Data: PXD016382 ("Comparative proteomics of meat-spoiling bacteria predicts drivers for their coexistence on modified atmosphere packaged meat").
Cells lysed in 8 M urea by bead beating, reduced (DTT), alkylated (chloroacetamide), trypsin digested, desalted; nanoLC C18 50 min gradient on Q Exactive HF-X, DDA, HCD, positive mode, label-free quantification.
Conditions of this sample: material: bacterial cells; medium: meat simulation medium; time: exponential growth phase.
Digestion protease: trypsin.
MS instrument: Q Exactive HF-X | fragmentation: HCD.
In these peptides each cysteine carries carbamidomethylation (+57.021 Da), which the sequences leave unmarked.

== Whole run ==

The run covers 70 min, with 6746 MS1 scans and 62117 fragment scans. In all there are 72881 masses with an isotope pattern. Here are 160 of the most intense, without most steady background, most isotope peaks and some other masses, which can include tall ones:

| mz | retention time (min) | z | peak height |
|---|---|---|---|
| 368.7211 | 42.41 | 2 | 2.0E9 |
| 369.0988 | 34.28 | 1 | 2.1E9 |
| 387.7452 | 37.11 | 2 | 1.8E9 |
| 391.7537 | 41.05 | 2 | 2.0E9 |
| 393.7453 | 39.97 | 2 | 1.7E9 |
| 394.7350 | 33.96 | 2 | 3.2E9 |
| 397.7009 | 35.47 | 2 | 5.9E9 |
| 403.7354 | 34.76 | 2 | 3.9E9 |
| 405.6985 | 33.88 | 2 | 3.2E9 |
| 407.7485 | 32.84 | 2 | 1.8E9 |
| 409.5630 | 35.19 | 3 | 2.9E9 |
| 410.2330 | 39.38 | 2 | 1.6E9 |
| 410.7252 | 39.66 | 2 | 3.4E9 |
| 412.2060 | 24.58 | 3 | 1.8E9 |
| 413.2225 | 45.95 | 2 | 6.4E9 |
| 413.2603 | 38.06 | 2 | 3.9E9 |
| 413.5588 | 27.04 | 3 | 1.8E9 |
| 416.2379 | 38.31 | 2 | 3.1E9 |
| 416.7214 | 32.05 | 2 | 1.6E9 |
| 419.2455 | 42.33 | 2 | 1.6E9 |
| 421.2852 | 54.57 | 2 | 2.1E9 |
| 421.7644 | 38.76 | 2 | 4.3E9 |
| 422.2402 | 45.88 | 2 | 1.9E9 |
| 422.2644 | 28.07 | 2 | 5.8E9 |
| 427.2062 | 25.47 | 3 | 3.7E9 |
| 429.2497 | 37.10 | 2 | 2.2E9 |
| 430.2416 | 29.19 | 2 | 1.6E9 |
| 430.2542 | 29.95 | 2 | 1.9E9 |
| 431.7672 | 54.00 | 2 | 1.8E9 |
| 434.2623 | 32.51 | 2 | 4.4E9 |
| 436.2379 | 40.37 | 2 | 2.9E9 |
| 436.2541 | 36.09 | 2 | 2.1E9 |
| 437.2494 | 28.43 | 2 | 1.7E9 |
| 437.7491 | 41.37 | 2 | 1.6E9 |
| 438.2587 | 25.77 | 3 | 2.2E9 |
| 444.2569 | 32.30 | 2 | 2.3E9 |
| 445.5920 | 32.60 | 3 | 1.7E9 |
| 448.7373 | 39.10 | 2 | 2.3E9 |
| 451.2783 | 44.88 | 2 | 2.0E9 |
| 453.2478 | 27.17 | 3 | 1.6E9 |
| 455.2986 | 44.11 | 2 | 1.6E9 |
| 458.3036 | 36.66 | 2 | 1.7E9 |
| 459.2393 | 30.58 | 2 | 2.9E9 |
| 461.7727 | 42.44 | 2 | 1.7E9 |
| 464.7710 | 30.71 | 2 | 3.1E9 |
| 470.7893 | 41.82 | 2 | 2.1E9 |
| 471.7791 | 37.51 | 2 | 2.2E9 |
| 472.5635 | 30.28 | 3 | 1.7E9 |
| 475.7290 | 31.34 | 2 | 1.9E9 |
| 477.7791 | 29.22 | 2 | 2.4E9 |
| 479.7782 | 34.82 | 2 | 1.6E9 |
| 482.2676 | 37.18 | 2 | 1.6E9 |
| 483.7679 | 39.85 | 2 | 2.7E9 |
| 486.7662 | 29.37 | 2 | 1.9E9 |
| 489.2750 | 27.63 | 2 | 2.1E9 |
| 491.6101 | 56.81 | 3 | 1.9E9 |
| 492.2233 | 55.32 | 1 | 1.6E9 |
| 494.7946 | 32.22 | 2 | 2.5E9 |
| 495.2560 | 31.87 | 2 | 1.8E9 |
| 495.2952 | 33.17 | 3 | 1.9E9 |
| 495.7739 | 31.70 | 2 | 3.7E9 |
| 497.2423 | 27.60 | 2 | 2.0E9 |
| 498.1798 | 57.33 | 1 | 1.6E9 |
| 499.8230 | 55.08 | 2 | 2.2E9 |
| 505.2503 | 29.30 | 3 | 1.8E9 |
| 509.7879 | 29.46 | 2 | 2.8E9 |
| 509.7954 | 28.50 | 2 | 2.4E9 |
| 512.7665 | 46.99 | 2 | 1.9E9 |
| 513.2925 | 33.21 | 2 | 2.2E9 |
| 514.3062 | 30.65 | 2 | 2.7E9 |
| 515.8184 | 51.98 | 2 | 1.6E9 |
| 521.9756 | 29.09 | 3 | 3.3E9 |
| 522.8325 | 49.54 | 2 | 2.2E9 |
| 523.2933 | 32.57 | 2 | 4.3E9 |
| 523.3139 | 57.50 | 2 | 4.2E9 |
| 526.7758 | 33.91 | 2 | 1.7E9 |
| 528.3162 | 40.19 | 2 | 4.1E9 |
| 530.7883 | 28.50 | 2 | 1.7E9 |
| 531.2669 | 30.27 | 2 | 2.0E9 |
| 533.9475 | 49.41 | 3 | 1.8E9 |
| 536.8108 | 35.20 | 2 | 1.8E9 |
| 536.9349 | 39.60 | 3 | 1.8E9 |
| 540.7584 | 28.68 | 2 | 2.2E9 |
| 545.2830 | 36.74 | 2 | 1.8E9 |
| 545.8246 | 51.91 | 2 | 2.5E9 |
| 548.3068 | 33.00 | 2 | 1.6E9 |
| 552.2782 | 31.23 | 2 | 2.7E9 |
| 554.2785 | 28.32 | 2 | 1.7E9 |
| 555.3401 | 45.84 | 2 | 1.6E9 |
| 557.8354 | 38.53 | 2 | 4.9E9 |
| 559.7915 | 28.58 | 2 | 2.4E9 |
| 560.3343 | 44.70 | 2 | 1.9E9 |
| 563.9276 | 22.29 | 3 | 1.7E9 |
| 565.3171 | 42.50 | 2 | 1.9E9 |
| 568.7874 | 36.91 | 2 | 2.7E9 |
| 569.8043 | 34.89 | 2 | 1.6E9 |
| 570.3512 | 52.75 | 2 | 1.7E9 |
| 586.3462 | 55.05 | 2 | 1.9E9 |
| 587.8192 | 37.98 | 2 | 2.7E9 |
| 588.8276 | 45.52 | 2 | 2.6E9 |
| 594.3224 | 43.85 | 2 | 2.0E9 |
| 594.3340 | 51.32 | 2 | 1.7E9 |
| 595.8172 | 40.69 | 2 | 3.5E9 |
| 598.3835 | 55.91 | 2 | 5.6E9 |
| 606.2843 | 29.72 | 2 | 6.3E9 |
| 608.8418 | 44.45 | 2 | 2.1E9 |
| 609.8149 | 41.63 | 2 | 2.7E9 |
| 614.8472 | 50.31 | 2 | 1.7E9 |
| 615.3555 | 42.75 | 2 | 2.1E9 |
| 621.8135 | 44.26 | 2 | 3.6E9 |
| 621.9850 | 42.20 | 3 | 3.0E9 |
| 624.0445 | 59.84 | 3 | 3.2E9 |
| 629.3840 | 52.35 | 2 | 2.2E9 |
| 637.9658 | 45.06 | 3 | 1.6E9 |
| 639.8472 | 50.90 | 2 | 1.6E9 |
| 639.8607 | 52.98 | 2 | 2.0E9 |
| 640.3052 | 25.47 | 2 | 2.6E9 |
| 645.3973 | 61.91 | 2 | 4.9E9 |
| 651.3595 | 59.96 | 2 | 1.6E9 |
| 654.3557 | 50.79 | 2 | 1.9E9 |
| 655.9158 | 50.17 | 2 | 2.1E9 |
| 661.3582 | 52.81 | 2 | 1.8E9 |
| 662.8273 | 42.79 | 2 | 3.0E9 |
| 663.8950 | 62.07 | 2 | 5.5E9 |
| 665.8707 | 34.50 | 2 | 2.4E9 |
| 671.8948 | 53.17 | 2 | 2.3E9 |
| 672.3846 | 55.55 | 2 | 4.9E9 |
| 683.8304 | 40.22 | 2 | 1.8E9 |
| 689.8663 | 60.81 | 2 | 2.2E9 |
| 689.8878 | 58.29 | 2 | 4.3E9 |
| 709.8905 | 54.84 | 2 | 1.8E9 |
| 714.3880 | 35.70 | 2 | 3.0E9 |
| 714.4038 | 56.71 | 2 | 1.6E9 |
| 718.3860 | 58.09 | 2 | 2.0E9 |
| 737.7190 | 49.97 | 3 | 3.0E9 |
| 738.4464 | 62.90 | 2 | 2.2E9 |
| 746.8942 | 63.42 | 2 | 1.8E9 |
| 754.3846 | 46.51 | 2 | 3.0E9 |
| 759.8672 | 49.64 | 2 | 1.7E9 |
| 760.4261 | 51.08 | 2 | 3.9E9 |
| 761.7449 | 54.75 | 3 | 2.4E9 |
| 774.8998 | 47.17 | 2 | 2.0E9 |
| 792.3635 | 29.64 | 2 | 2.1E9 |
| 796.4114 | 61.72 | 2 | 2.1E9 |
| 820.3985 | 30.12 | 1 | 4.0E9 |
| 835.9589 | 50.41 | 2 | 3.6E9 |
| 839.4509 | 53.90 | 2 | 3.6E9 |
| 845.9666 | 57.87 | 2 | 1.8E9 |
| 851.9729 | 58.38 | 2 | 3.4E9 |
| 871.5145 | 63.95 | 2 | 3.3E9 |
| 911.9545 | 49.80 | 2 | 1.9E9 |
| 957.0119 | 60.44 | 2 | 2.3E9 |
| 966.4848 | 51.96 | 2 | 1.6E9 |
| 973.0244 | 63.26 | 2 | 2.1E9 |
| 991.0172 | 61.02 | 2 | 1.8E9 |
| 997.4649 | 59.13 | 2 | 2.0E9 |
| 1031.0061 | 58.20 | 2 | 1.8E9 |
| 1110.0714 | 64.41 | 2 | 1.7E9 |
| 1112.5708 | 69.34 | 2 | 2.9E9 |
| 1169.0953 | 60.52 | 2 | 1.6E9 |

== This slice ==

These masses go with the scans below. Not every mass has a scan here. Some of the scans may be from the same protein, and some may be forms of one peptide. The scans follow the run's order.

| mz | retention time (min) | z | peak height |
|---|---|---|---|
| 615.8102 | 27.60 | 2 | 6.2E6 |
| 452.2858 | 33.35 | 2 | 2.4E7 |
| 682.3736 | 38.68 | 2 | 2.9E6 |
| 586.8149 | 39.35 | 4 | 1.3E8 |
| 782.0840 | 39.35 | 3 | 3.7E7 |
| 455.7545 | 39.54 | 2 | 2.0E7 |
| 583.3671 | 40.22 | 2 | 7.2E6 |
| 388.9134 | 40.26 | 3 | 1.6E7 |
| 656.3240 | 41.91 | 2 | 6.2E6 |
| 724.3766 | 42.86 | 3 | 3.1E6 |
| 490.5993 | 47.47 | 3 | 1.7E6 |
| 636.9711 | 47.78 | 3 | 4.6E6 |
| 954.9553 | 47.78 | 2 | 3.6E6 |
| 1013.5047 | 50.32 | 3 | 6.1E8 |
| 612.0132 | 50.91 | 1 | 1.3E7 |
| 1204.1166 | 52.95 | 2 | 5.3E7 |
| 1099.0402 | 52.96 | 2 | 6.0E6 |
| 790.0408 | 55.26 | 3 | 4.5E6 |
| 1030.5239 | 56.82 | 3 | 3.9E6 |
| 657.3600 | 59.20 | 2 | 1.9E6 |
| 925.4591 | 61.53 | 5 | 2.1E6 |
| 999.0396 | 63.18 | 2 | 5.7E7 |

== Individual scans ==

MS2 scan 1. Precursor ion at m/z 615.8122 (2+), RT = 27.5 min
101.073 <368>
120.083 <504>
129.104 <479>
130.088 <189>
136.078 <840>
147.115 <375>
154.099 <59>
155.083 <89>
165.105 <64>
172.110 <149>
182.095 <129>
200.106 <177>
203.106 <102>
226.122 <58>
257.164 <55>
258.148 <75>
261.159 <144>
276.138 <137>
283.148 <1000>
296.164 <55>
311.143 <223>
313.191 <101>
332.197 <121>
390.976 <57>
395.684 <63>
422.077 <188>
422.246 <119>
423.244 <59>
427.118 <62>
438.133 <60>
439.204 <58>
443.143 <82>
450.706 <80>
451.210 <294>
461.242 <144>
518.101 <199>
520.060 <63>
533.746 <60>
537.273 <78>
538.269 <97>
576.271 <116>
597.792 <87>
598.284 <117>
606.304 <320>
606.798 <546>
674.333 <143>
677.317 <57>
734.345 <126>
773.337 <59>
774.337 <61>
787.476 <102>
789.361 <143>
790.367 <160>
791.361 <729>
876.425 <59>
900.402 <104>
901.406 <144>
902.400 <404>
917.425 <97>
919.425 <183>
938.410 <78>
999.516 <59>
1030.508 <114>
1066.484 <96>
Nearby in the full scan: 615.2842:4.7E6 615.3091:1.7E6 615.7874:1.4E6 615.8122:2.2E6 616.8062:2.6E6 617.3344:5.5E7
Candidates, best first:
- QAIQDHDFQK via the M+1 peak: secure, 99%
Source protein: diphosphomevalonate decarboxylase (mvaD, A0A2R8A3M6)
Annotated peaks:
  101.07 a1
  120.08 immonium F
  129.10 y1-H2O
  130.09 y1-NH3
  147.12 y1
  172.11 a2
  182.10 b2-H2O
  200.11 b2
  257.16 y2-H2O
  258.15 y2-NH3
  296.16 b3-NH3
  313.19 b3
  395.68 b7-H2O++
  422.25 y3
  423.24 b4-H2O
  450.71 y7-NH3++
  451.21 y7-NH3++ isotope
  537.27 y4
  538.27 b5-H2O
  606.30 prec-H2O++
  606.80 prec-NH3++
  674.33 y5
  789.36 y6
  790.37 y6 isotope
  900.40 y7-NH3
  901.41 y7-NH3 isotope
  917.43 y7
  938.41 b8-NH3
  1030.51 y8

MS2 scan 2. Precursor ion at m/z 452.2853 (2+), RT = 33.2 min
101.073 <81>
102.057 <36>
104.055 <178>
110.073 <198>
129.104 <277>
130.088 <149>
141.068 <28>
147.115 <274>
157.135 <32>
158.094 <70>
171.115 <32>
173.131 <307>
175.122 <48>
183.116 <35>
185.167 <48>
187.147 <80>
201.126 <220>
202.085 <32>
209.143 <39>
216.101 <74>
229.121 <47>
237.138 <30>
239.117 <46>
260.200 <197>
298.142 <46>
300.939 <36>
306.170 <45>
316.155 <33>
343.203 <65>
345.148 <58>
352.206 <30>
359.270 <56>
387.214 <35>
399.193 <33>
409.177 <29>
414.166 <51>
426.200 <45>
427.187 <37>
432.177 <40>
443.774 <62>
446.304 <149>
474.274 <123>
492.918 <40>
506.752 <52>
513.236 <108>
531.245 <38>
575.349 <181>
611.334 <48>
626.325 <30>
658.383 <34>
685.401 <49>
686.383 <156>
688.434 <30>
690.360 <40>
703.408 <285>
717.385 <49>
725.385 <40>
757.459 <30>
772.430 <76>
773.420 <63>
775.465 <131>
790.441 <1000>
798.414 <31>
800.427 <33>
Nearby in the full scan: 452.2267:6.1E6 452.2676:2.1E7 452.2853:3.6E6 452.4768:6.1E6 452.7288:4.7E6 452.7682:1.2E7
Candidates, best first:
- KSELSLVK: secure, 99%
Source protein: diphosphomevalonate decarboxylase (mvaD, A0A2R8A3M6)
Annotated peaks:
  102.06 immonium E
  129.10 y1-H2O
  130.09 y1-NH3
  147.12 y1
  359.27 y3
  443.77 prec-NH3++
  446.30 y4
  658.38 b6
  688.43 y6
  757.46 b7
  775.47 y7

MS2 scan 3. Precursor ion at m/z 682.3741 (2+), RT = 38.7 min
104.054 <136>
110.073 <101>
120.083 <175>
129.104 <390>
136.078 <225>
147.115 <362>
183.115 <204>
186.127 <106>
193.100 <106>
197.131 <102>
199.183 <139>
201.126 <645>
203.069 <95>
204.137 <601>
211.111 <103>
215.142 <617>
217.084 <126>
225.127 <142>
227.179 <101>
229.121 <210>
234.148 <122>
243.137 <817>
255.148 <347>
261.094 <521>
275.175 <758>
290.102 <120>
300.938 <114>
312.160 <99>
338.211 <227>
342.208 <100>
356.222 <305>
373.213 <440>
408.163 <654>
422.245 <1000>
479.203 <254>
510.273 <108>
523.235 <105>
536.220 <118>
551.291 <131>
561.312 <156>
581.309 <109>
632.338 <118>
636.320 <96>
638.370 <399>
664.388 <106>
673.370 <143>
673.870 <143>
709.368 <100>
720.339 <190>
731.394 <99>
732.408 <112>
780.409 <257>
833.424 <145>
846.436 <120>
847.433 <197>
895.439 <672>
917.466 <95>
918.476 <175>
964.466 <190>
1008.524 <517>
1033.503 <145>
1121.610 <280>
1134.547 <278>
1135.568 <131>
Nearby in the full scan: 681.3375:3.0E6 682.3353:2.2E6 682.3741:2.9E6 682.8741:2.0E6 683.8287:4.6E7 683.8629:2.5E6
Candidates, best first:
- ELLLDAQAHPEK: secure, 99%
Source protein: Formate acetyltransferase (pflB, A0A2R8A076)
Annotated peaks:
  110.07 immonium H
  129.10 y1-H2O
  147.12 y1
  215.14 a2
  225.13 b2-H2O
  243.14 b2
  338.21 b3-H2O
  342.21 LLD internal
  356.22 b3
  373.21 y3
  510.27 y4
  561.31 y10++
  581.31 y5
  673.37 prec-H2O++
  673.87 prec-H2O++ isotope
  709.37 y6
  780.41 y7
  895.44 y8
  1008.52 y9
  1121.61 y10

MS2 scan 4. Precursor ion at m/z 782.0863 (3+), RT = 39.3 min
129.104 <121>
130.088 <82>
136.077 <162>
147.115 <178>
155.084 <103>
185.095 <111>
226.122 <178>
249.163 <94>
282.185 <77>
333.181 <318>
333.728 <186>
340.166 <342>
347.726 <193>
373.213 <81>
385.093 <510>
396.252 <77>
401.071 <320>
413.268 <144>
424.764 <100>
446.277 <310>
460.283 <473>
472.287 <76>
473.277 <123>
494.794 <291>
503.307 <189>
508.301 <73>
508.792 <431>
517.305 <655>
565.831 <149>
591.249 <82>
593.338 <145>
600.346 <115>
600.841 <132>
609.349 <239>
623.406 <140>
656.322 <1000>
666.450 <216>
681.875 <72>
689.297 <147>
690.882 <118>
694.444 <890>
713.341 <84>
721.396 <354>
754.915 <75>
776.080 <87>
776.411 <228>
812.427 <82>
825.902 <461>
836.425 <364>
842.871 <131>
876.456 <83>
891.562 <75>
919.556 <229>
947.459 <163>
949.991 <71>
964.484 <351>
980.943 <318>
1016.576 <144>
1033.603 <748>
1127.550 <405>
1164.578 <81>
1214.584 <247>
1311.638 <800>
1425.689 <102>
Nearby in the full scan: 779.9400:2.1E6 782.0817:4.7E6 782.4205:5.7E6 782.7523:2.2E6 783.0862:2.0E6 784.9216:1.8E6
Candidates, best first:
- RAGKPLAPGANPSYQDGAFLGEK: secure, 99%
Source protein: Formate acetyltransferase (pflB, A0A2R8A076)
Annotated peaks:
  129.10 y1-H2O
  130.09 y1-NH3
  136.08 immonium Y
  147.12 y1
  155.08 PG internal
  185.10 PS internal
  226.12 APG internal
  282.19 PLA internal
  333.18 y3
  340.17 PGAN internal
  347.73 b7++
  396.25 b8++
  413.27 b4
  424.76 b9++
  460.28 b10++
  508.30 b11-H2O++
  508.79 b11-NH3++
  517.31 b11++
  565.83 b12++
  591.25 PSYQD internal
  593.34 y5
  600.35 b13-H2O++
  600.84 b13-NH3++
  609.35 b13++
  623.41 b6
  656.32 y12++
  666.45 a7
  681.88 b14-H2O++
  690.88 b14++
  694.44 b7
  713.34 y13++
  721.40 y7
  754.92 b15++
  776.08 prec-H2O+++
  776.41 prec-NH3+++
  812.43 b16++
  825.90 y16++
  836.43 y8
  876.46 b18++
  891.56 a10
  919.56 b10
  947.46 y9-NH3
  949.99 b19++
  964.48 y9
  1016.58 b11-NH3
  1033.60 b11
  1127.55 y10
  1214.58 y11
  1311.64 y12
  1425.69 y13

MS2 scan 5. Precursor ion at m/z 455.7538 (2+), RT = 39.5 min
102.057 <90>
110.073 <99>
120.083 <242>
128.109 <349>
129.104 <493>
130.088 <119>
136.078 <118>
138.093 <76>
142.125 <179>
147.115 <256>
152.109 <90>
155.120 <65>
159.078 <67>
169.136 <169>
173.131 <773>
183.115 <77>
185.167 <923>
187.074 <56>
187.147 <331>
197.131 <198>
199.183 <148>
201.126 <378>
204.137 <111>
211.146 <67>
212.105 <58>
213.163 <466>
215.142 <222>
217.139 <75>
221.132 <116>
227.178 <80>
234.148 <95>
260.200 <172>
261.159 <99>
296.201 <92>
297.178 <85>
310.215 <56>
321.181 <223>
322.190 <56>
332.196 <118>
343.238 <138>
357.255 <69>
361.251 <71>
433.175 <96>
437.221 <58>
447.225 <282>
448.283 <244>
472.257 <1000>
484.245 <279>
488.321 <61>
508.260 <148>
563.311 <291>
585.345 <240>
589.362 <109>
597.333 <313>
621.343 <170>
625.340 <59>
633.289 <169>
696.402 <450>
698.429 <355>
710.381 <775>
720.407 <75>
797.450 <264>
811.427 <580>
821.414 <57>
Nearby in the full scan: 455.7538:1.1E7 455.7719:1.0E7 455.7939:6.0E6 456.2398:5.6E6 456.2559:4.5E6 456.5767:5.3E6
Candidates, best first:
- VTFDSTLK: secure, 99%
Source protein: diphosphomevalonate decarboxylase (mvaD, A0A2R8A3M6)
Annotated peaks:
  120.08 immonium F
  129.10 y1-H2O
  130.09 y1-NH3
  147.12 y1
  173.13 a2
  183.12 b2-H2O
  201.13 b2
  260.20 y2
  343.24 y3-H2O
  361.25 y3
  448.28 y4
  563.31 y5
  710.38 y6
  811.43 y7

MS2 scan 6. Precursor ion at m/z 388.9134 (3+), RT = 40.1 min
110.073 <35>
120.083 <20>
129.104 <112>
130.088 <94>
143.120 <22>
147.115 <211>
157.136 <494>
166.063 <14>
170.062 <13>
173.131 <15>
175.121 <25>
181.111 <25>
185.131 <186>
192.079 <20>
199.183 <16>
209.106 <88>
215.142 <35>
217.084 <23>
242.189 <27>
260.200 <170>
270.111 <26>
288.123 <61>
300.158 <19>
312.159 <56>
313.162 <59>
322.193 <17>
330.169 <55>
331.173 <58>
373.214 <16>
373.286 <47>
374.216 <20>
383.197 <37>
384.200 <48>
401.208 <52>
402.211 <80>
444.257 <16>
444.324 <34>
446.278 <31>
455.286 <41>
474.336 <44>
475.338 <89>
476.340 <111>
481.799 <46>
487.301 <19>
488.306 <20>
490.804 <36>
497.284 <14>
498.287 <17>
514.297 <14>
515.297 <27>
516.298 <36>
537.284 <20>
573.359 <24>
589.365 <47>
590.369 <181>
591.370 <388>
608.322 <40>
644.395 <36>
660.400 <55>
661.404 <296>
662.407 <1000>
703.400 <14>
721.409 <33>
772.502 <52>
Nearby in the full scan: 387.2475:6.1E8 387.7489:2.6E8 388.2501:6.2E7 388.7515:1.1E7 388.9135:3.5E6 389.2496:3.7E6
Candidates, best first:
- AIAHTNIALIK: secure, 99%
Source protein: diphosphomevalonate decarboxylase (mvaD, A0A2R8A3M6)
Annotated peaks:
  110.07 immonium H
  129.10 y1-H2O
  130.09 y1-NH3
  147.12 y1
  157.14 a2
  185.13 b2
  242.19 y2-H2O
  260.20 y2
  322.19 IAH internal
  373.29 y3
  444.32 y4
  446.28 y8-H2O++
  455.29 y8++
  481.80 y9-H2O++
  490.80 y9++
  608.32 b6
  703.40 b7-H2O
  721.41 b7
  772.50 y7

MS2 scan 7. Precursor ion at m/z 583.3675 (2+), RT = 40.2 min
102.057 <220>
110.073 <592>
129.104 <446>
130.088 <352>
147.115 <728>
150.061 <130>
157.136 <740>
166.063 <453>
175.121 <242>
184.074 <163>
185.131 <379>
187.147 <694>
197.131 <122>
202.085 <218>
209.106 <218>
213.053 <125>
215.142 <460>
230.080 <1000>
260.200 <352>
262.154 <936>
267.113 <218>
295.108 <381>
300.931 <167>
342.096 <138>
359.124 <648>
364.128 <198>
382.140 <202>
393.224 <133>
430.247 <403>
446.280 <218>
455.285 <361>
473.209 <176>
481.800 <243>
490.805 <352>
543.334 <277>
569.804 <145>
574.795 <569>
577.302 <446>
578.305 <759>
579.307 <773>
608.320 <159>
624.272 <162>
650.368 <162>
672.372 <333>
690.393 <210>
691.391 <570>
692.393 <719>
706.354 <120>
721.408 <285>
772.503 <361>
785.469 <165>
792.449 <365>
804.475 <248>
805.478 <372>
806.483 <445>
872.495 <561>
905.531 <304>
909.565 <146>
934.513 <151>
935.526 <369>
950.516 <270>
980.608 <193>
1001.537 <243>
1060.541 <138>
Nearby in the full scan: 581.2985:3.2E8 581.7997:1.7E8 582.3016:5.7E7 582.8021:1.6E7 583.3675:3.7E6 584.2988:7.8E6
Candidates, best first:
- AIAHTNIALIK via the M+1 peak: secure, 99%
Source protein: diphosphomevalonate decarboxylase (mvaD, A0A2R8A3M6)
Annotated peaks:
  110.07 immonium H
  129.10 y1-H2O
  130.09 y1-NH3
  147.12 y1
  157.14 a2
  185.13 b2
  260.20 y2
  393.22 b4
  446.28 y8-H2O++
  455.29 y8++
  481.80 y9-H2O++
  490.81 y9++
  608.32 b6
  721.41 b7
  772.50 y7
  792.45 b8
  905.53 b9
  909.57 y8
  980.61 y9

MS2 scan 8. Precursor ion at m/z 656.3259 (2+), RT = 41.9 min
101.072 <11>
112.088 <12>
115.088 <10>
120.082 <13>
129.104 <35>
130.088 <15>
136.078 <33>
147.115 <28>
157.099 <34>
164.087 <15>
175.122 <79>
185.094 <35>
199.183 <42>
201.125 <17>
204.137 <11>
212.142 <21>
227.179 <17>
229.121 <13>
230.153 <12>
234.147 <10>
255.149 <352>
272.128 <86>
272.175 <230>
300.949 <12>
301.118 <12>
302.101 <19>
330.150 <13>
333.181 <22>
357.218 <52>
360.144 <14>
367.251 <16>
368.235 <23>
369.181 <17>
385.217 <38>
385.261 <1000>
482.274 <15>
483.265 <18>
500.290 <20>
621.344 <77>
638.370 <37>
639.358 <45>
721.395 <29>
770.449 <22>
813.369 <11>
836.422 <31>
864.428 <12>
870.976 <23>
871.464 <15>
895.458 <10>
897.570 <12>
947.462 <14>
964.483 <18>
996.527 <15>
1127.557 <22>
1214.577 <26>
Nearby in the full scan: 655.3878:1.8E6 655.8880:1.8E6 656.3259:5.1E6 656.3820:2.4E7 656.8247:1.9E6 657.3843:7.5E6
Relative to scan 4, this peptide measures about 1032.60 Da lighter. Shared peaks include scan 4's y1, y3, y7, y8, y9, y10 and y11.
Candidates, best first:
- PSYQDGAFLGEK: probable, 90%
Source protein: Formate acetyltransferase (pflB, A0A2R8A076)
Annotated peaks:
  101.07 immonium Q
  120.08 immonium F
  129.10 y1-H2O
  130.09 y1-NH3
  136.08 immonium Y
  147.12 y1
  157.10 a2
  185.09 b2
  330.15 b3-H2O
  333.18 y3
  721.40 y7
  836.42 y8
  947.46 y9-NH3
  964.48 y9
  1127.56 y10
  1214.58 y11

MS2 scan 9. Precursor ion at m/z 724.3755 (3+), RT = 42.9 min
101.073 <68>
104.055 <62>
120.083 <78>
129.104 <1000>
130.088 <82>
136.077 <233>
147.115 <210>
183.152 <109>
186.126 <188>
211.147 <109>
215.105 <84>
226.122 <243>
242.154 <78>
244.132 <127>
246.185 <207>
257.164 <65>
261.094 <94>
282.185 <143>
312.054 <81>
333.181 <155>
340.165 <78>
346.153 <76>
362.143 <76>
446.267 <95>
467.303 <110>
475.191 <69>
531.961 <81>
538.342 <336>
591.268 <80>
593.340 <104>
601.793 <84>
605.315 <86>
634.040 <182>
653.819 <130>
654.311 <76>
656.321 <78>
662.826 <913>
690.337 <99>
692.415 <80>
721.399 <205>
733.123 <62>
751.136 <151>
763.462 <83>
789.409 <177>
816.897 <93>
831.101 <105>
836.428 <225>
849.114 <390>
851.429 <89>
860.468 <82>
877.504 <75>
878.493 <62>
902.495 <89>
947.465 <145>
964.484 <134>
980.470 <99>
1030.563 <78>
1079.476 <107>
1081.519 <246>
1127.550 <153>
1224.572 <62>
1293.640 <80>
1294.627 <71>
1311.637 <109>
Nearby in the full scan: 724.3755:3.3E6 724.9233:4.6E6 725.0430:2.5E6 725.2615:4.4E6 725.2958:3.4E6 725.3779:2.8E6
Against scan 4, this peptide measures about 173.13 Da lighter. Shared peaks include scan 4's y3, y5, y7, y8, y9, y10, y12 and y12++. Shifted by that mass: that scan's b11 to 860.47 (b10 here).
Candidates, best first:
- AGKPLAPGAN[-17.0265]PSYQDGAFLGEK: favoured, 75%
Source protein: Formate acetyltransferase (pflB, A0A2R8A076), if the peptide is right
Annotated peaks:
  101.07 a2
  120.08 immonium F
  129.10 y1-H2O
  130.09 y1-NH3
  136.08 immonium Y
  147.12 y1
  226.12 APG internal
  257.16 b3
  282.19 PLA internal
  333.18 y3
  446.27 y4
  467.30 b5
  538.34 b6
  593.34 y5
  656.32 y12++
  692.42 b8
  721.40 y7
  763.46 b9
  836.43 y8
  860.47 b10
  947.47 y9-NH3
  964.48 y9
  1127.55 y10
  1293.64 y12-H2O
  1294.63 y12-NH3
  1311.64 y12

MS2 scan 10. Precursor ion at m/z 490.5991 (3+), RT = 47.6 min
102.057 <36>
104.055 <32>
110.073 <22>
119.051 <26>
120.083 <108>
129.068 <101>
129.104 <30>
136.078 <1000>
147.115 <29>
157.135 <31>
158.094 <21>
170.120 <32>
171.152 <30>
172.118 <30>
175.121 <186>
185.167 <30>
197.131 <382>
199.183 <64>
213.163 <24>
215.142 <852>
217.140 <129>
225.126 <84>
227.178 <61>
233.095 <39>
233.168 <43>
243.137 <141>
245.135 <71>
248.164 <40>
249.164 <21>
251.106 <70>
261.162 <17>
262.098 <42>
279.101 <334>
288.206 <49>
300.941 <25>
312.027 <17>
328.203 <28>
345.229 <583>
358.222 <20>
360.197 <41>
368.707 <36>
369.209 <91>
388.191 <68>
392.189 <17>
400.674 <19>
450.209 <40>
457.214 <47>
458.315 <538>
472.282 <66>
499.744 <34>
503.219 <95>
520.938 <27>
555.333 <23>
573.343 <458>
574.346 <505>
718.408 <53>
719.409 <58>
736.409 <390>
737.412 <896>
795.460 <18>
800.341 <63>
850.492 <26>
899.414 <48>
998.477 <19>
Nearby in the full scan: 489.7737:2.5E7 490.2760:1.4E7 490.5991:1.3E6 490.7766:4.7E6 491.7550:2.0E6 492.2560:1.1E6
Candidates, best first:
- MLILVVSDNHGDR via the M+1 peak: favoured, 70%
Source protein: Phosphoesterase (CKN69_12920, A0A2R8A1R2), if the peptide is right
Annotated peaks:
  104.06 immonium M
  110.07 immonium H
  158.09 y1-NH3
  175.12 y1
  217.14 a2
  245.14 b2
  358.22 b3
  400.67 y7++
  450.21 y8++
  499.74 y9++
  800.34 y7
  899.41 y8
  998.48 y9

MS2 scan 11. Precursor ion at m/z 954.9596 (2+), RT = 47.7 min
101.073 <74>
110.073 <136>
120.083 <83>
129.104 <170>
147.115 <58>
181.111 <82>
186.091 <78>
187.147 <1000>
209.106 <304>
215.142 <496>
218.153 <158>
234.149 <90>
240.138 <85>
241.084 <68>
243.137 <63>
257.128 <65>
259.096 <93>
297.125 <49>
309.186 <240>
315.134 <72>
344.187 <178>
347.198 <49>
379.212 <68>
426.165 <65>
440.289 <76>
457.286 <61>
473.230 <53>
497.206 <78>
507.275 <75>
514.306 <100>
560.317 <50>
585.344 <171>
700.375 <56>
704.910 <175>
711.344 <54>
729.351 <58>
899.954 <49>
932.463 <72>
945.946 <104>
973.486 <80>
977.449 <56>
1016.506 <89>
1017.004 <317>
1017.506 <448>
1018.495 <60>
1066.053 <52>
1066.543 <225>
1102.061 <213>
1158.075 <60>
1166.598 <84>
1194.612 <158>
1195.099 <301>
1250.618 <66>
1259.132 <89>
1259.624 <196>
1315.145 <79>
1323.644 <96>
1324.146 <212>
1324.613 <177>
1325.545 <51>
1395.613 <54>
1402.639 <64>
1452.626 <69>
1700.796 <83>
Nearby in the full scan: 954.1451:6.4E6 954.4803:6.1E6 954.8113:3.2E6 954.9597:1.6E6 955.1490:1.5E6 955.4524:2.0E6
Candidates, best first:
- HAGLQCYFTMDAGPNVK: probable, 90%
Source protein: diphosphomevalonate decarboxylase (mvaD, A0A2R8A3M6)
Annotated peaks:
  101.07 immonium Q
  110.07 immonium H
  120.08 immonium F
  129.10 y1-H2O
  147.12 y1
  181.11 a2
  209.11 b2
  379.21 b4
  457.29 y4
  507.28 b5
  514.31 y5
  585.34 y6
  700.38 y7
  932.46 y9
  945.95 prec-H2O++
  977.45 b8
  1395.61 b12
  1402.64 y12
  1452.63 b13
  1700.80 y15
Probably co-isolated: TLEEGQAVSFEVEEGNRGPQAANVEKA (3+, m/z 953.81): b2 215.14, y2 218.15, b3 344.19, y3 347.20, b4 473.23, b7 729.35

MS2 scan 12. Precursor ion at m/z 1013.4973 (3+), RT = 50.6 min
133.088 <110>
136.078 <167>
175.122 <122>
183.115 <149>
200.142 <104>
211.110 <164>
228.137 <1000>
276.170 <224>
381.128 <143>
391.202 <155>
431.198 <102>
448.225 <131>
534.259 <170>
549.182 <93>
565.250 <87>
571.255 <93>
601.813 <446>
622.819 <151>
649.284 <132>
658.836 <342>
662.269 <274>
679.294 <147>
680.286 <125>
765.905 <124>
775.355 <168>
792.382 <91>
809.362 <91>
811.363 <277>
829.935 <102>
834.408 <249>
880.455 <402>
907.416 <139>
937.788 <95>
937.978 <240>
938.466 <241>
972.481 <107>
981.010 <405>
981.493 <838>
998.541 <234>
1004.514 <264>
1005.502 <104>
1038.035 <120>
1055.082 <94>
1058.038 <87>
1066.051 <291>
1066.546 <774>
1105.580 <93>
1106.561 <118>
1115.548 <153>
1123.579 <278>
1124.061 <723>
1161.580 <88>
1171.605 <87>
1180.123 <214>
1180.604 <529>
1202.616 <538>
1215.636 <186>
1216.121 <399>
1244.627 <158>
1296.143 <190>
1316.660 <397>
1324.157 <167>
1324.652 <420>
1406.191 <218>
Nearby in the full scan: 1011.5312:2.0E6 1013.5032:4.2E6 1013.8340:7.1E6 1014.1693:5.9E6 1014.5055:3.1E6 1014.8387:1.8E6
Candidates, best first:
- LNYGCALDGISN[+0.9840]TQTINPTGLGKDEETR: secure, 98%
Source protein: Formate acetyltransferase (pflB, A0A2R8A076)
Annotated peaks:
  136.08 immonium Y
  175.12 y1
  200.14 a2
  211.11 b2-NH3
  228.14 b2
  276.17 y2
  381.13 YGC internal
  391.20 b3
  431.20 b4-NH3
  448.23 b4
  534.26 y4
  601.81 y11++
  649.28 y5
  658.84 y12++
  662.27 b6-NH3
  679.29 b6
  765.91 y14++
  775.36 b7-NH3
  792.38 b7
  829.94 y15++
  834.41 y7
  880.46 y16++
  907.42 b8
  937.79 y26+++
  937.98 y17++
  972.48 y18-H2O++
  981.49 y18++
  1004.51 y9
  1038.04 y19++
  1058.04 y20-NH3++
  1066.55 y20++
  1105.58 y10
  1115.55 y21-NH3++
  1124.06 y21++
  1171.61 y22-H2O++
  1180.60 y22++
  1202.62 y11
  1216.12 y23++
  1296.14 y24++
  1316.66 y12
  1324.65 y25++
  1406.19 y26++

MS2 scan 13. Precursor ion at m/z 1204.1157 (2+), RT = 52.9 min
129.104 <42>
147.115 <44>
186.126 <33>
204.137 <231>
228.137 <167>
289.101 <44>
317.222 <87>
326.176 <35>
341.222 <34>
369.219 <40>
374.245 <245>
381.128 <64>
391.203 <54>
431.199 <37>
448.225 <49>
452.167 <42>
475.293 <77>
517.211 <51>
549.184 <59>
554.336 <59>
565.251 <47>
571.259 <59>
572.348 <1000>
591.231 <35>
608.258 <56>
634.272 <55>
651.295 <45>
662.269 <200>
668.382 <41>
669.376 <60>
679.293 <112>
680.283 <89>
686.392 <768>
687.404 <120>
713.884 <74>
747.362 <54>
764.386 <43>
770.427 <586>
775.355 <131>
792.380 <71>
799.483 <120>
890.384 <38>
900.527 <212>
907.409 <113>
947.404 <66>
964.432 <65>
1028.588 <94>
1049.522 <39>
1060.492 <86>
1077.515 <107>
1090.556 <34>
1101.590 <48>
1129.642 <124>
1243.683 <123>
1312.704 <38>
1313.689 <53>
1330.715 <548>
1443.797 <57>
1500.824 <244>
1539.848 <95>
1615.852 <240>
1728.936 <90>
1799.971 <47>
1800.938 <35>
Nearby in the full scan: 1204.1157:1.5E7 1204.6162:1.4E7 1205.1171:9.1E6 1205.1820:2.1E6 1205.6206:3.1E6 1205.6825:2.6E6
Compared with scan 12, this peptide measures about 631.25 Da lighter. The peaks in common include that scan's b2, b3, b4, b6, b7 and b8. Shifted by that mass, divided by the ion's charge: that scan's y26++ to 1090.56 (y21++ here).
Candidates, best first:
- LNYGCALDGISNTQTINPTGLGK: secure, 98%
Source protein: Formate acetyltransferase (pflB, A0A2R8A076)
Annotated peaks:
  129.10 y1-H2O
  147.12 y1
  186.13 y2-H2O
  204.14 y2
  228.14 b2
  289.10 GCA internal
  317.22 y3
  369.22 PTGL internal
  374.25 y4
  381.13 YGC internal
  391.20 b3
  431.20 b4-NH3
  448.23 b4
  452.17 YGCA internal
  475.29 y5
  554.34 y6-H2O
  572.35 y6
  591.23 b5-NH3
  608.26 b5
  662.27 b6-NH3
  668.38 y7-H2O
  679.29 b6
  686.39 y7
  713.88 y14-NH3++
  764.39 a7
  775.36 b7-NH3
  792.38 b7
  799.48 y8
  890.38 b8-NH3
  900.53 y9
  907.41 b8
  947.40 b9-NH3
  964.43 b9
  1028.59 y10
  1049.52 a10
  1060.49 b10-NH3
  1077.52 b10
  1090.56 y21++
  1129.64 y11
  1243.68 y12
  1312.70 y13-H2O
  1313.69 y13-NH3
  1330.72 y13
  1443.80 y14
  1500.82 y15
  1615.85 y16
  1728.94 y17
  1799.97 y18

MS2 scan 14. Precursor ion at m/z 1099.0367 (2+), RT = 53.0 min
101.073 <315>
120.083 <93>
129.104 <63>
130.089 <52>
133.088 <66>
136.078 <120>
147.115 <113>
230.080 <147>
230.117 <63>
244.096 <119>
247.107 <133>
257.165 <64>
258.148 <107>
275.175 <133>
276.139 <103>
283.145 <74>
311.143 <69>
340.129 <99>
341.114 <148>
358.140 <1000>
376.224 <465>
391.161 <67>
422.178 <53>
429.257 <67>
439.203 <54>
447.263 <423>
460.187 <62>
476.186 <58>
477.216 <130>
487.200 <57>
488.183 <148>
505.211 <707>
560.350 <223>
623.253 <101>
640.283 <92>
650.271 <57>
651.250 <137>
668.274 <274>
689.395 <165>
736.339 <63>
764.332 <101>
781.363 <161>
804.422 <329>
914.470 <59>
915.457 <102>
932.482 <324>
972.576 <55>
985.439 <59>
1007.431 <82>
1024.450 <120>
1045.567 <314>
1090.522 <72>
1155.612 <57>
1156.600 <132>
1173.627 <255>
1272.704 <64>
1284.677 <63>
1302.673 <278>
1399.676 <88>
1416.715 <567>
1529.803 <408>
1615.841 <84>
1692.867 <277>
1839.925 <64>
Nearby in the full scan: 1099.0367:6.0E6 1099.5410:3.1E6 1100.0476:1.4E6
Candidates, best first:
- NDQFYLNEQLQDELATQK: secure, 99%
Source protein: diphosphomevalonate decarboxylase (mvaD, A0A2R8A3M6)
Annotated peaks:
  101.07 immonium Q
  120.08 immonium F
  129.10 y1-H2O
  130.09 y1-NH3
  136.08 immonium Y
  147.12 y1
  230.08 b2
  230.12 TQ internal
  244.10 DQ internal
  257.17 y2-H2O
  258.15 y2-NH3
  275.18 y2
  276.14 QF internal
  311.14 FY internal
  340.13 b3-H2O
  341.11 b3-NH3
  358.14 b3
  376.22 y3
  439.20 QFY internal
  447.26 y4
  477.22 a4
  487.20 b4-H2O
  488.18 b4-NH3
  505.21 b4
  560.35 y5
  640.28 a5
  650.27 b5-H2O
  651.25 b5-NH3
  668.27 b5
  689.40 y6
  764.33 b6-NH3
  781.36 b6
  804.42 y7
  914.47 y8-H2O
  915.46 y8-NH3
  932.48 y8
  1007.43 b8-NH3
  1024.45 b8
  1045.57 y9
  1090.52 prec-NH3++
  1155.61 y10-H2O
  1156.60 y10-NH3
  1173.63 y10
  1302.67 y11
  1416.72 y12
  1529.80 y13
  1692.87 y14
  1839.93 y15

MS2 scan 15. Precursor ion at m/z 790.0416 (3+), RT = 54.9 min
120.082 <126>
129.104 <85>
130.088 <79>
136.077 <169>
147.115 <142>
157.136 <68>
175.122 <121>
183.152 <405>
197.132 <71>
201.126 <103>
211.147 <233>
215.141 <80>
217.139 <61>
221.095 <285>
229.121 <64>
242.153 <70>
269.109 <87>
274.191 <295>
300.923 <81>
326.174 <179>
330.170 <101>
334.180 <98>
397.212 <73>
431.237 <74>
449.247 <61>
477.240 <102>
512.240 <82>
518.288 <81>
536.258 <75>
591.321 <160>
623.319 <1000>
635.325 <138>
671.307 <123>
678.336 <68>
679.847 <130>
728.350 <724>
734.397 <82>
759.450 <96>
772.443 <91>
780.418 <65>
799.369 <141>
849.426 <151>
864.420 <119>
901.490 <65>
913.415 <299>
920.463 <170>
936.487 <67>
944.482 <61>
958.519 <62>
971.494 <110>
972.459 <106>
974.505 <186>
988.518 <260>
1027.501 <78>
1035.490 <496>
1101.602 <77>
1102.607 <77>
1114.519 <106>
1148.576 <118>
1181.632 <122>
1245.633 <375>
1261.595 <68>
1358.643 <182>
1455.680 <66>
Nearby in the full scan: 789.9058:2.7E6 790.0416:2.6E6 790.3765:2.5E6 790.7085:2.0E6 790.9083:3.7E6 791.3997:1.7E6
Candidates, best first:
- MHGTMLGANPPFSYWESDSIK: secure, 99%
Source protein: diphosphomevalonate decarboxylase (mvaD, A0A2R8A3M6)
Annotated peaks:
  120.08 immonium F
  129.10 y1-H2O
  130.09 y1-NH3
  136.08 immonium Y
  147.12 y1
  242.15 LGA internal
  269.11 b2
  671.31 b6
  678.34 y6
  728.35 y12++
  799.37 b8
  864.42 y7
  913.42 b9
  1114.52 y9
  1261.60 y10
  1358.64 y11
  1455.68 y12
Probably co-isolated: YGLPIDADVVM[+15.9949]DVR (2+, m/z 789.91): y1 175.12, b2 221.10, y2 274.19, b3 334.18, b4 431.24, y4 536.26, y5 635.33, y6 734.40, y7 849.43, y8 920.46, b9 944.48, y9 1035.49, y10 1148.58, y11 1245.63

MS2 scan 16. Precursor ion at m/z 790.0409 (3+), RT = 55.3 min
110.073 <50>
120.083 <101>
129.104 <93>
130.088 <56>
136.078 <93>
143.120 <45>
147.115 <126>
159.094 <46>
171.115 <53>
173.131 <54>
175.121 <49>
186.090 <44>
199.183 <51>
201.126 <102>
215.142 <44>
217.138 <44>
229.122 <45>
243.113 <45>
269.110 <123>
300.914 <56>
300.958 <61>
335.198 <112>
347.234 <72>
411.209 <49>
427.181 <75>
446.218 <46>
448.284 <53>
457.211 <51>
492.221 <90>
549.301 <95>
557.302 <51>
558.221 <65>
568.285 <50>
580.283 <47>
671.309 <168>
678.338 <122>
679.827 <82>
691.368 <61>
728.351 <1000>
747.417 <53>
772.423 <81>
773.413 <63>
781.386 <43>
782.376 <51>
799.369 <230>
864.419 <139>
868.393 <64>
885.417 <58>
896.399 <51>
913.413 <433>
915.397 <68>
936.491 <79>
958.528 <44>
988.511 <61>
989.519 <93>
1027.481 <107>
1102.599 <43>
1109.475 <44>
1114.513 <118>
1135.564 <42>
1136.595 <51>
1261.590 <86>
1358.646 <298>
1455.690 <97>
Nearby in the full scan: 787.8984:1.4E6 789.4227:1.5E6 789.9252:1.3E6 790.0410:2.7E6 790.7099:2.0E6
Same precursor as scan 15 and at about the same time. The peaks in common include that scan's y1, y6, y7, y9, y10, y11, y12 and y12++.
Candidates, best first:
- MHGTMLGANPPFSYWESDSIK: secure, 99%
Source protein: diphosphomevalonate decarboxylase (mvaD, A0A2R8A3M6)
Annotated peaks:
  110.07 immonium H
  120.08 immonium F
  129.10 y1-H2O
  130.09 y1-NH3
  136.08 immonium Y
  143.12 LG-CO internal
  147.12 y1
  159.09 immonium W
  171.12 LG internal
  173.13 SI-CO internal
  186.09 AN internal
  201.13 SI internal
  243.11 GAN internal
  269.11 b2
  347.23 y3
  427.18 b4
  457.21 b9++
  549.30 y5
  558.22 b5
  671.31 b6
  678.34 y6
  679.83 y11++
  728.35 y12++
  799.37 b8
  864.42 y7
  885.42 a9
  913.41 b9
  1027.48 y8
  1114.51 y9
  1261.59 y10
  1358.65 y11
  1455.69 y12

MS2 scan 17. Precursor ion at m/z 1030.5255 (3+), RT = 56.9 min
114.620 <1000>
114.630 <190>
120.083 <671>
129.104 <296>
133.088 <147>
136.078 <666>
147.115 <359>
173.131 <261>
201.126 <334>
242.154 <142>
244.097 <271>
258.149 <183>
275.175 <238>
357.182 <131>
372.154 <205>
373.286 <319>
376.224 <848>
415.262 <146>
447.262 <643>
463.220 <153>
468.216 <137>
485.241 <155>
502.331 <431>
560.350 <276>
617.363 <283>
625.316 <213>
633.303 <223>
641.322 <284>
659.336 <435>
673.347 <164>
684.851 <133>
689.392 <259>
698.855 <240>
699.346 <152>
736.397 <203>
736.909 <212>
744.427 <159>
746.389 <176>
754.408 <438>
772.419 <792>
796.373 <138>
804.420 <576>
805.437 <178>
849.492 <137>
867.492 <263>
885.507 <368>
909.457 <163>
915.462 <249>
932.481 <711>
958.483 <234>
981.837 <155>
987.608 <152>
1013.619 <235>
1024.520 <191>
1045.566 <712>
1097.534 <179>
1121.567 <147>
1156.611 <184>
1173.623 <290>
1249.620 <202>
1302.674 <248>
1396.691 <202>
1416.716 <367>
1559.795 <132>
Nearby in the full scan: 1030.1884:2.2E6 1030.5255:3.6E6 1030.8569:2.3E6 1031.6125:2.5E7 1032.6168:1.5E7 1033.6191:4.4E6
Candidates, best first:
- VTFDSTLKNDQFYLNEQLQDELATQK via the M+1 peak: secure, 99%
Source protein: diphosphomevalonate decarboxylase (mvaD, A0A2R8A3M6)
Annotated peaks:
  120.08 immonium F
  129.10 y1-H2O
  136.08 immonium Y
  147.12 y1
  173.13 a2
  201.13 b2
  242.15 QL internal
  244.10 DQ internal
  258.15 y2-NH3
  275.18 y2
  357.18 LNE internal
  372.15 NEQ internal
  376.22 y3
  447.26 y4
  463.22 b4
  485.24 LNEQ internal
  560.35 y5
  625.32 b11++
  689.39 y6
  698.86 b12++
  746.39 b7-H2O
  804.42 y7
  915.46 y8-NH3
  932.48 y8
  1024.52 prec-NH3+++
  1045.57 y9
  1121.57 b10
  1173.62 y10
  1249.62 b11
  1302.67 y11
  1396.69 b12
  1416.72 y12

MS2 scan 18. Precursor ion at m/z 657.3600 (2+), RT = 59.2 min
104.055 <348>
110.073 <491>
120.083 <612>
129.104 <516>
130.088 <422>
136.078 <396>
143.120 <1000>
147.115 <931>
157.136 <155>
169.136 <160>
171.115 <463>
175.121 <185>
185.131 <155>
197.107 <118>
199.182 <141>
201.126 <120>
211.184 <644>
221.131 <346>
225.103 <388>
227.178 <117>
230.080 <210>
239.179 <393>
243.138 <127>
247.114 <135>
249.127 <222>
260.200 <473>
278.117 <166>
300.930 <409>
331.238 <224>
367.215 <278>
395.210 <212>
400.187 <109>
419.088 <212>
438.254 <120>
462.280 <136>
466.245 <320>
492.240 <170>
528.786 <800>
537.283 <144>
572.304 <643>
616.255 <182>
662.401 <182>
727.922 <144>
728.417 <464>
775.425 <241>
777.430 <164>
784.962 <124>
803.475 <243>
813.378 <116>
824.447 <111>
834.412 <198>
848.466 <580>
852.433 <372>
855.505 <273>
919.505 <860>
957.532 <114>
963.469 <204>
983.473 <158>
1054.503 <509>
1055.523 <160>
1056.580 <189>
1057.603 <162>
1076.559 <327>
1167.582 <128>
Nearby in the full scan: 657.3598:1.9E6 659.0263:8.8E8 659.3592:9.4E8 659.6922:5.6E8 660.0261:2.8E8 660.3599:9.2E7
Candidates, best first:
- GISHAADSLMAIK: secure, 99%
Source protein: Formate acetyltransferase (pflB, A0A2R8A076)
Annotated peaks:
  104.06 immonium M
  110.07 immonium H
  129.10 y1-H2O
  130.09 y1-NH3
  143.12 a2
  147.12 y1
  157.14 AI-CO internal
  171.12 b2
  185.13 AI internal
  197.11 SH-CO internal
  201.13 IS internal
  225.10 SH internal
  260.20 y2
  331.24 y3
  367.22 a4
  395.21 b4
  438.25 a5
  462.28 y4
  466.25 b5
  492.24 b10++
  528.79 y10++
  537.28 b6
  572.30 y11++
  662.40 y6
  777.43 y7
  834.41 b9-H2O
  848.47 y8
  852.43 b9
  919.51 y9
  983.47 b10
  1054.50 b11

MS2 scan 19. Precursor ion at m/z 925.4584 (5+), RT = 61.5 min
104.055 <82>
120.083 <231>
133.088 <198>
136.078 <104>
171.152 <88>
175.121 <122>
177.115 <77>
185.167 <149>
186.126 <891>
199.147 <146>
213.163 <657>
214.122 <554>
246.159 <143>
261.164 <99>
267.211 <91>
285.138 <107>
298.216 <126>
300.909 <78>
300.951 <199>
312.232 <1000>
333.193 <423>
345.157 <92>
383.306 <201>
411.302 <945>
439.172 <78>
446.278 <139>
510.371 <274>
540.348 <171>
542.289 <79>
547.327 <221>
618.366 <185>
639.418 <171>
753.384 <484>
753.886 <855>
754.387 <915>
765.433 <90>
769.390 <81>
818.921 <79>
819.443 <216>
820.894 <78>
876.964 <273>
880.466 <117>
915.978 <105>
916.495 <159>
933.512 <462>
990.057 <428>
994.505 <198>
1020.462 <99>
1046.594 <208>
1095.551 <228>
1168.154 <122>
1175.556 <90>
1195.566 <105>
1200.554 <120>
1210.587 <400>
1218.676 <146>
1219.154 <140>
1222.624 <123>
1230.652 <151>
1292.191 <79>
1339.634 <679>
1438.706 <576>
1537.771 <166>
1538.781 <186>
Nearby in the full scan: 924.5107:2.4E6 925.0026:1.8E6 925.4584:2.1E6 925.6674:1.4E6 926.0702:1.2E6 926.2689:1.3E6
Candidates, best first:
- NVMDGYFDNSGYHLNVNVFTNELLLDAQAHPEKYPNLTIR via the M+1 peak: outside chance, 15%
- NVMDGYFDNSGYHLNVNVFTN[+0.9840]ELLLDAQAHPEKYPNLTIR: outside chance, 15%
- NVMDGYFDNSGYHLN[+0.9840]VNVFTNELLLDAQAHPEKYPNLTIR: outside chance, 10%
- NVMDGYFDN[+0.9840]SGYHLNVNVFTNELLLDAQAHPEKYPNLTIR: outside chance, 10%
Source protein: Formate acetyltransferase (pflB, A0A2R8A076), if the peptide is right
Annotated peaks (best match):
  104.06 immonium M
  120.08 immonium F
  136.08 immonium Y
  175.12 y1
  186.13 a2
  214.12 b2
  345.16 b3
  819.44 y14++
  876.96 y15++
  933.51 y16++
  990.06 y17++
  1020.46 b18++
  1046.59 y18++
  1168.15 y20++
  1218.68 y21++
  1292.19 y22++

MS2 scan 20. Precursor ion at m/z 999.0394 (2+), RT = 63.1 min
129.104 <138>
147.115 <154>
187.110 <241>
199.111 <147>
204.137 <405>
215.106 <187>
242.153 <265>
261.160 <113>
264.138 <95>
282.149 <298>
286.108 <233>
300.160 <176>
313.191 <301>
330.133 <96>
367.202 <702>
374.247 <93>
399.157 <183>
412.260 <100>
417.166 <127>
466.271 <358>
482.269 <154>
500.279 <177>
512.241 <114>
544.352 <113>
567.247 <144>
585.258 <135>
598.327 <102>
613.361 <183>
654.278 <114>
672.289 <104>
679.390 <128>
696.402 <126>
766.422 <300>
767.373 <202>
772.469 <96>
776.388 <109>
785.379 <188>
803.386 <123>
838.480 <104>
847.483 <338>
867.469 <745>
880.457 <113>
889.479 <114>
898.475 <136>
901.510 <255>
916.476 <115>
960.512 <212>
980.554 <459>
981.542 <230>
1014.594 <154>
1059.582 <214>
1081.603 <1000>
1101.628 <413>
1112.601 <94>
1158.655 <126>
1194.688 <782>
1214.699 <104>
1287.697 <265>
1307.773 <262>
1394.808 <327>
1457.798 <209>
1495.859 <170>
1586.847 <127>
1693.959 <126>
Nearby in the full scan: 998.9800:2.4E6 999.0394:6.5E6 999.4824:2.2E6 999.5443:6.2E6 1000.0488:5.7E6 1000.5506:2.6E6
Candidates, best first:
- N[+0.9840]STPTTSLLTITSNVVYGK: secure, 99%
Source protein: Formate acetyltransferase (pflB, A0A2R8A076)
Annotated peaks:
  129.10 y1-H2O
  147.12 y1
  187.11 y2-NH3
  199.11 TP internal
  204.14 y2
  282.15 TPT-H2O internal
  286.11 b3-H2O
  300.16 TPT internal
  313.19 NVV internal
  367.20 y3
  466.27 y4
  482.27 y9-NH3++
  500.28 PTTSL internal
  585.26 b6-H2O
  613.36 PTTSLL internal
  672.29 b7-H2O
  679.39 y6
  766.42 y7
  785.38 b8-H2O
  803.39 b8
  838.48 y16-H2O++
  847.48 y16++
  867.47 y8
  916.48 b9
  980.55 y9
  1081.60 y10
  1112.60 b11-H2O
  1194.69 y11
  1307.77 y12
  1394.81 y13
  1495.86 y14
  1693.96 y16

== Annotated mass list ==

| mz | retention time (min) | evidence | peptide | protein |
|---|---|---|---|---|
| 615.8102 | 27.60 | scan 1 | QAIQDHDFQK via the M+1 peak | mvaD |
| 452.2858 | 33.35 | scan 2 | KSELSLVK | mvaD |
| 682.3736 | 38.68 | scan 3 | ELLLDAQAHPEK | pflB |
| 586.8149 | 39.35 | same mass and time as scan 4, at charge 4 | RAGKPLAPGANPSYQDGAFLGEK | pflB |
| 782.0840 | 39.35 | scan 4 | RAGKPLAPGANPSYQDGAFLGEK | pflB |
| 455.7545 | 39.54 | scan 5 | VTFDSTLK | mvaD |
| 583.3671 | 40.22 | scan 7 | AIAHTNIALIK via the M+1 peak | mvaD |
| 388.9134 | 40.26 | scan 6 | AIAHTNIALIK | mvaD |
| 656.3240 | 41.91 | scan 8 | PSYQDGAFLGEK | pflB |
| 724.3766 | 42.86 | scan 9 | AGKPLAPGAN[-17.0265]PSYQDGAFLGEK (uncertain) | pflB, if the peptide is right |
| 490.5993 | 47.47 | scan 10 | MLILVVSDNHGDR via the M+1 peak (uncertain) | Phosphoesterase (A0A2R8A1R2), if the peptide is right |
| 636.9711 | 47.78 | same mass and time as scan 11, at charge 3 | HAGLQCYFTMDAGPNVK | mvaD |
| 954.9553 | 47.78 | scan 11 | HAGLQCYFTMDAGPNVK | mvaD |
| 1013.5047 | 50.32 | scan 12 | LNYGCALDGISN[+0.9840]TQTINPTGLGKDEETR | pflB |
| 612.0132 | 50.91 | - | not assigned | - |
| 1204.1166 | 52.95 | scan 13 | LNYGCALDGISNTQTINPTGLGK | pflB |
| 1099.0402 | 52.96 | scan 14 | NDQFYLNEQLQDELATQK | mvaD |
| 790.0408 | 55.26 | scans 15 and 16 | MHGTMLGANPPFSYWESDSIK | mvaD |
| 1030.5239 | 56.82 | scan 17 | VTFDSTLKNDQFYLNEQLQDELATQK via the M+1 peak | mvaD |
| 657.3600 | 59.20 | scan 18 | GISHAADSLMAIK | pflB |
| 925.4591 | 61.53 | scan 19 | NVMDGYFDNSGYHLNVNVFTNELLLDAQAHPEKYPNLTIR via the M+1 peak (only a guess) | pflB, if the peptide is right |
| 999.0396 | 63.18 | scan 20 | N[+0.9840]STPTTSLLTITSNVVYGK | pflB |

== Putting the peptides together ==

- Scans 1, 2, 5, 6, 7, 11, 14, 15, 16 and 17: 8 peptides of diphosphomevalonate decarboxylase (mvaD, A0A2R8A3M6). These scans cover residues 7-17, 47-72, 220-229, 241-261, 271-287 and 292-299 of its 323 residues.
- Scans 3, 4, 8, 12, 13, 18 and 20: 7 peptides of Formate acetyltransferase (pflB, A0A2R8A076). These scans cover residues 517-529, 585-603, 613-635, 648-675 and 702-713 of its 748 residues. Scans 9 and 19 may belong here too.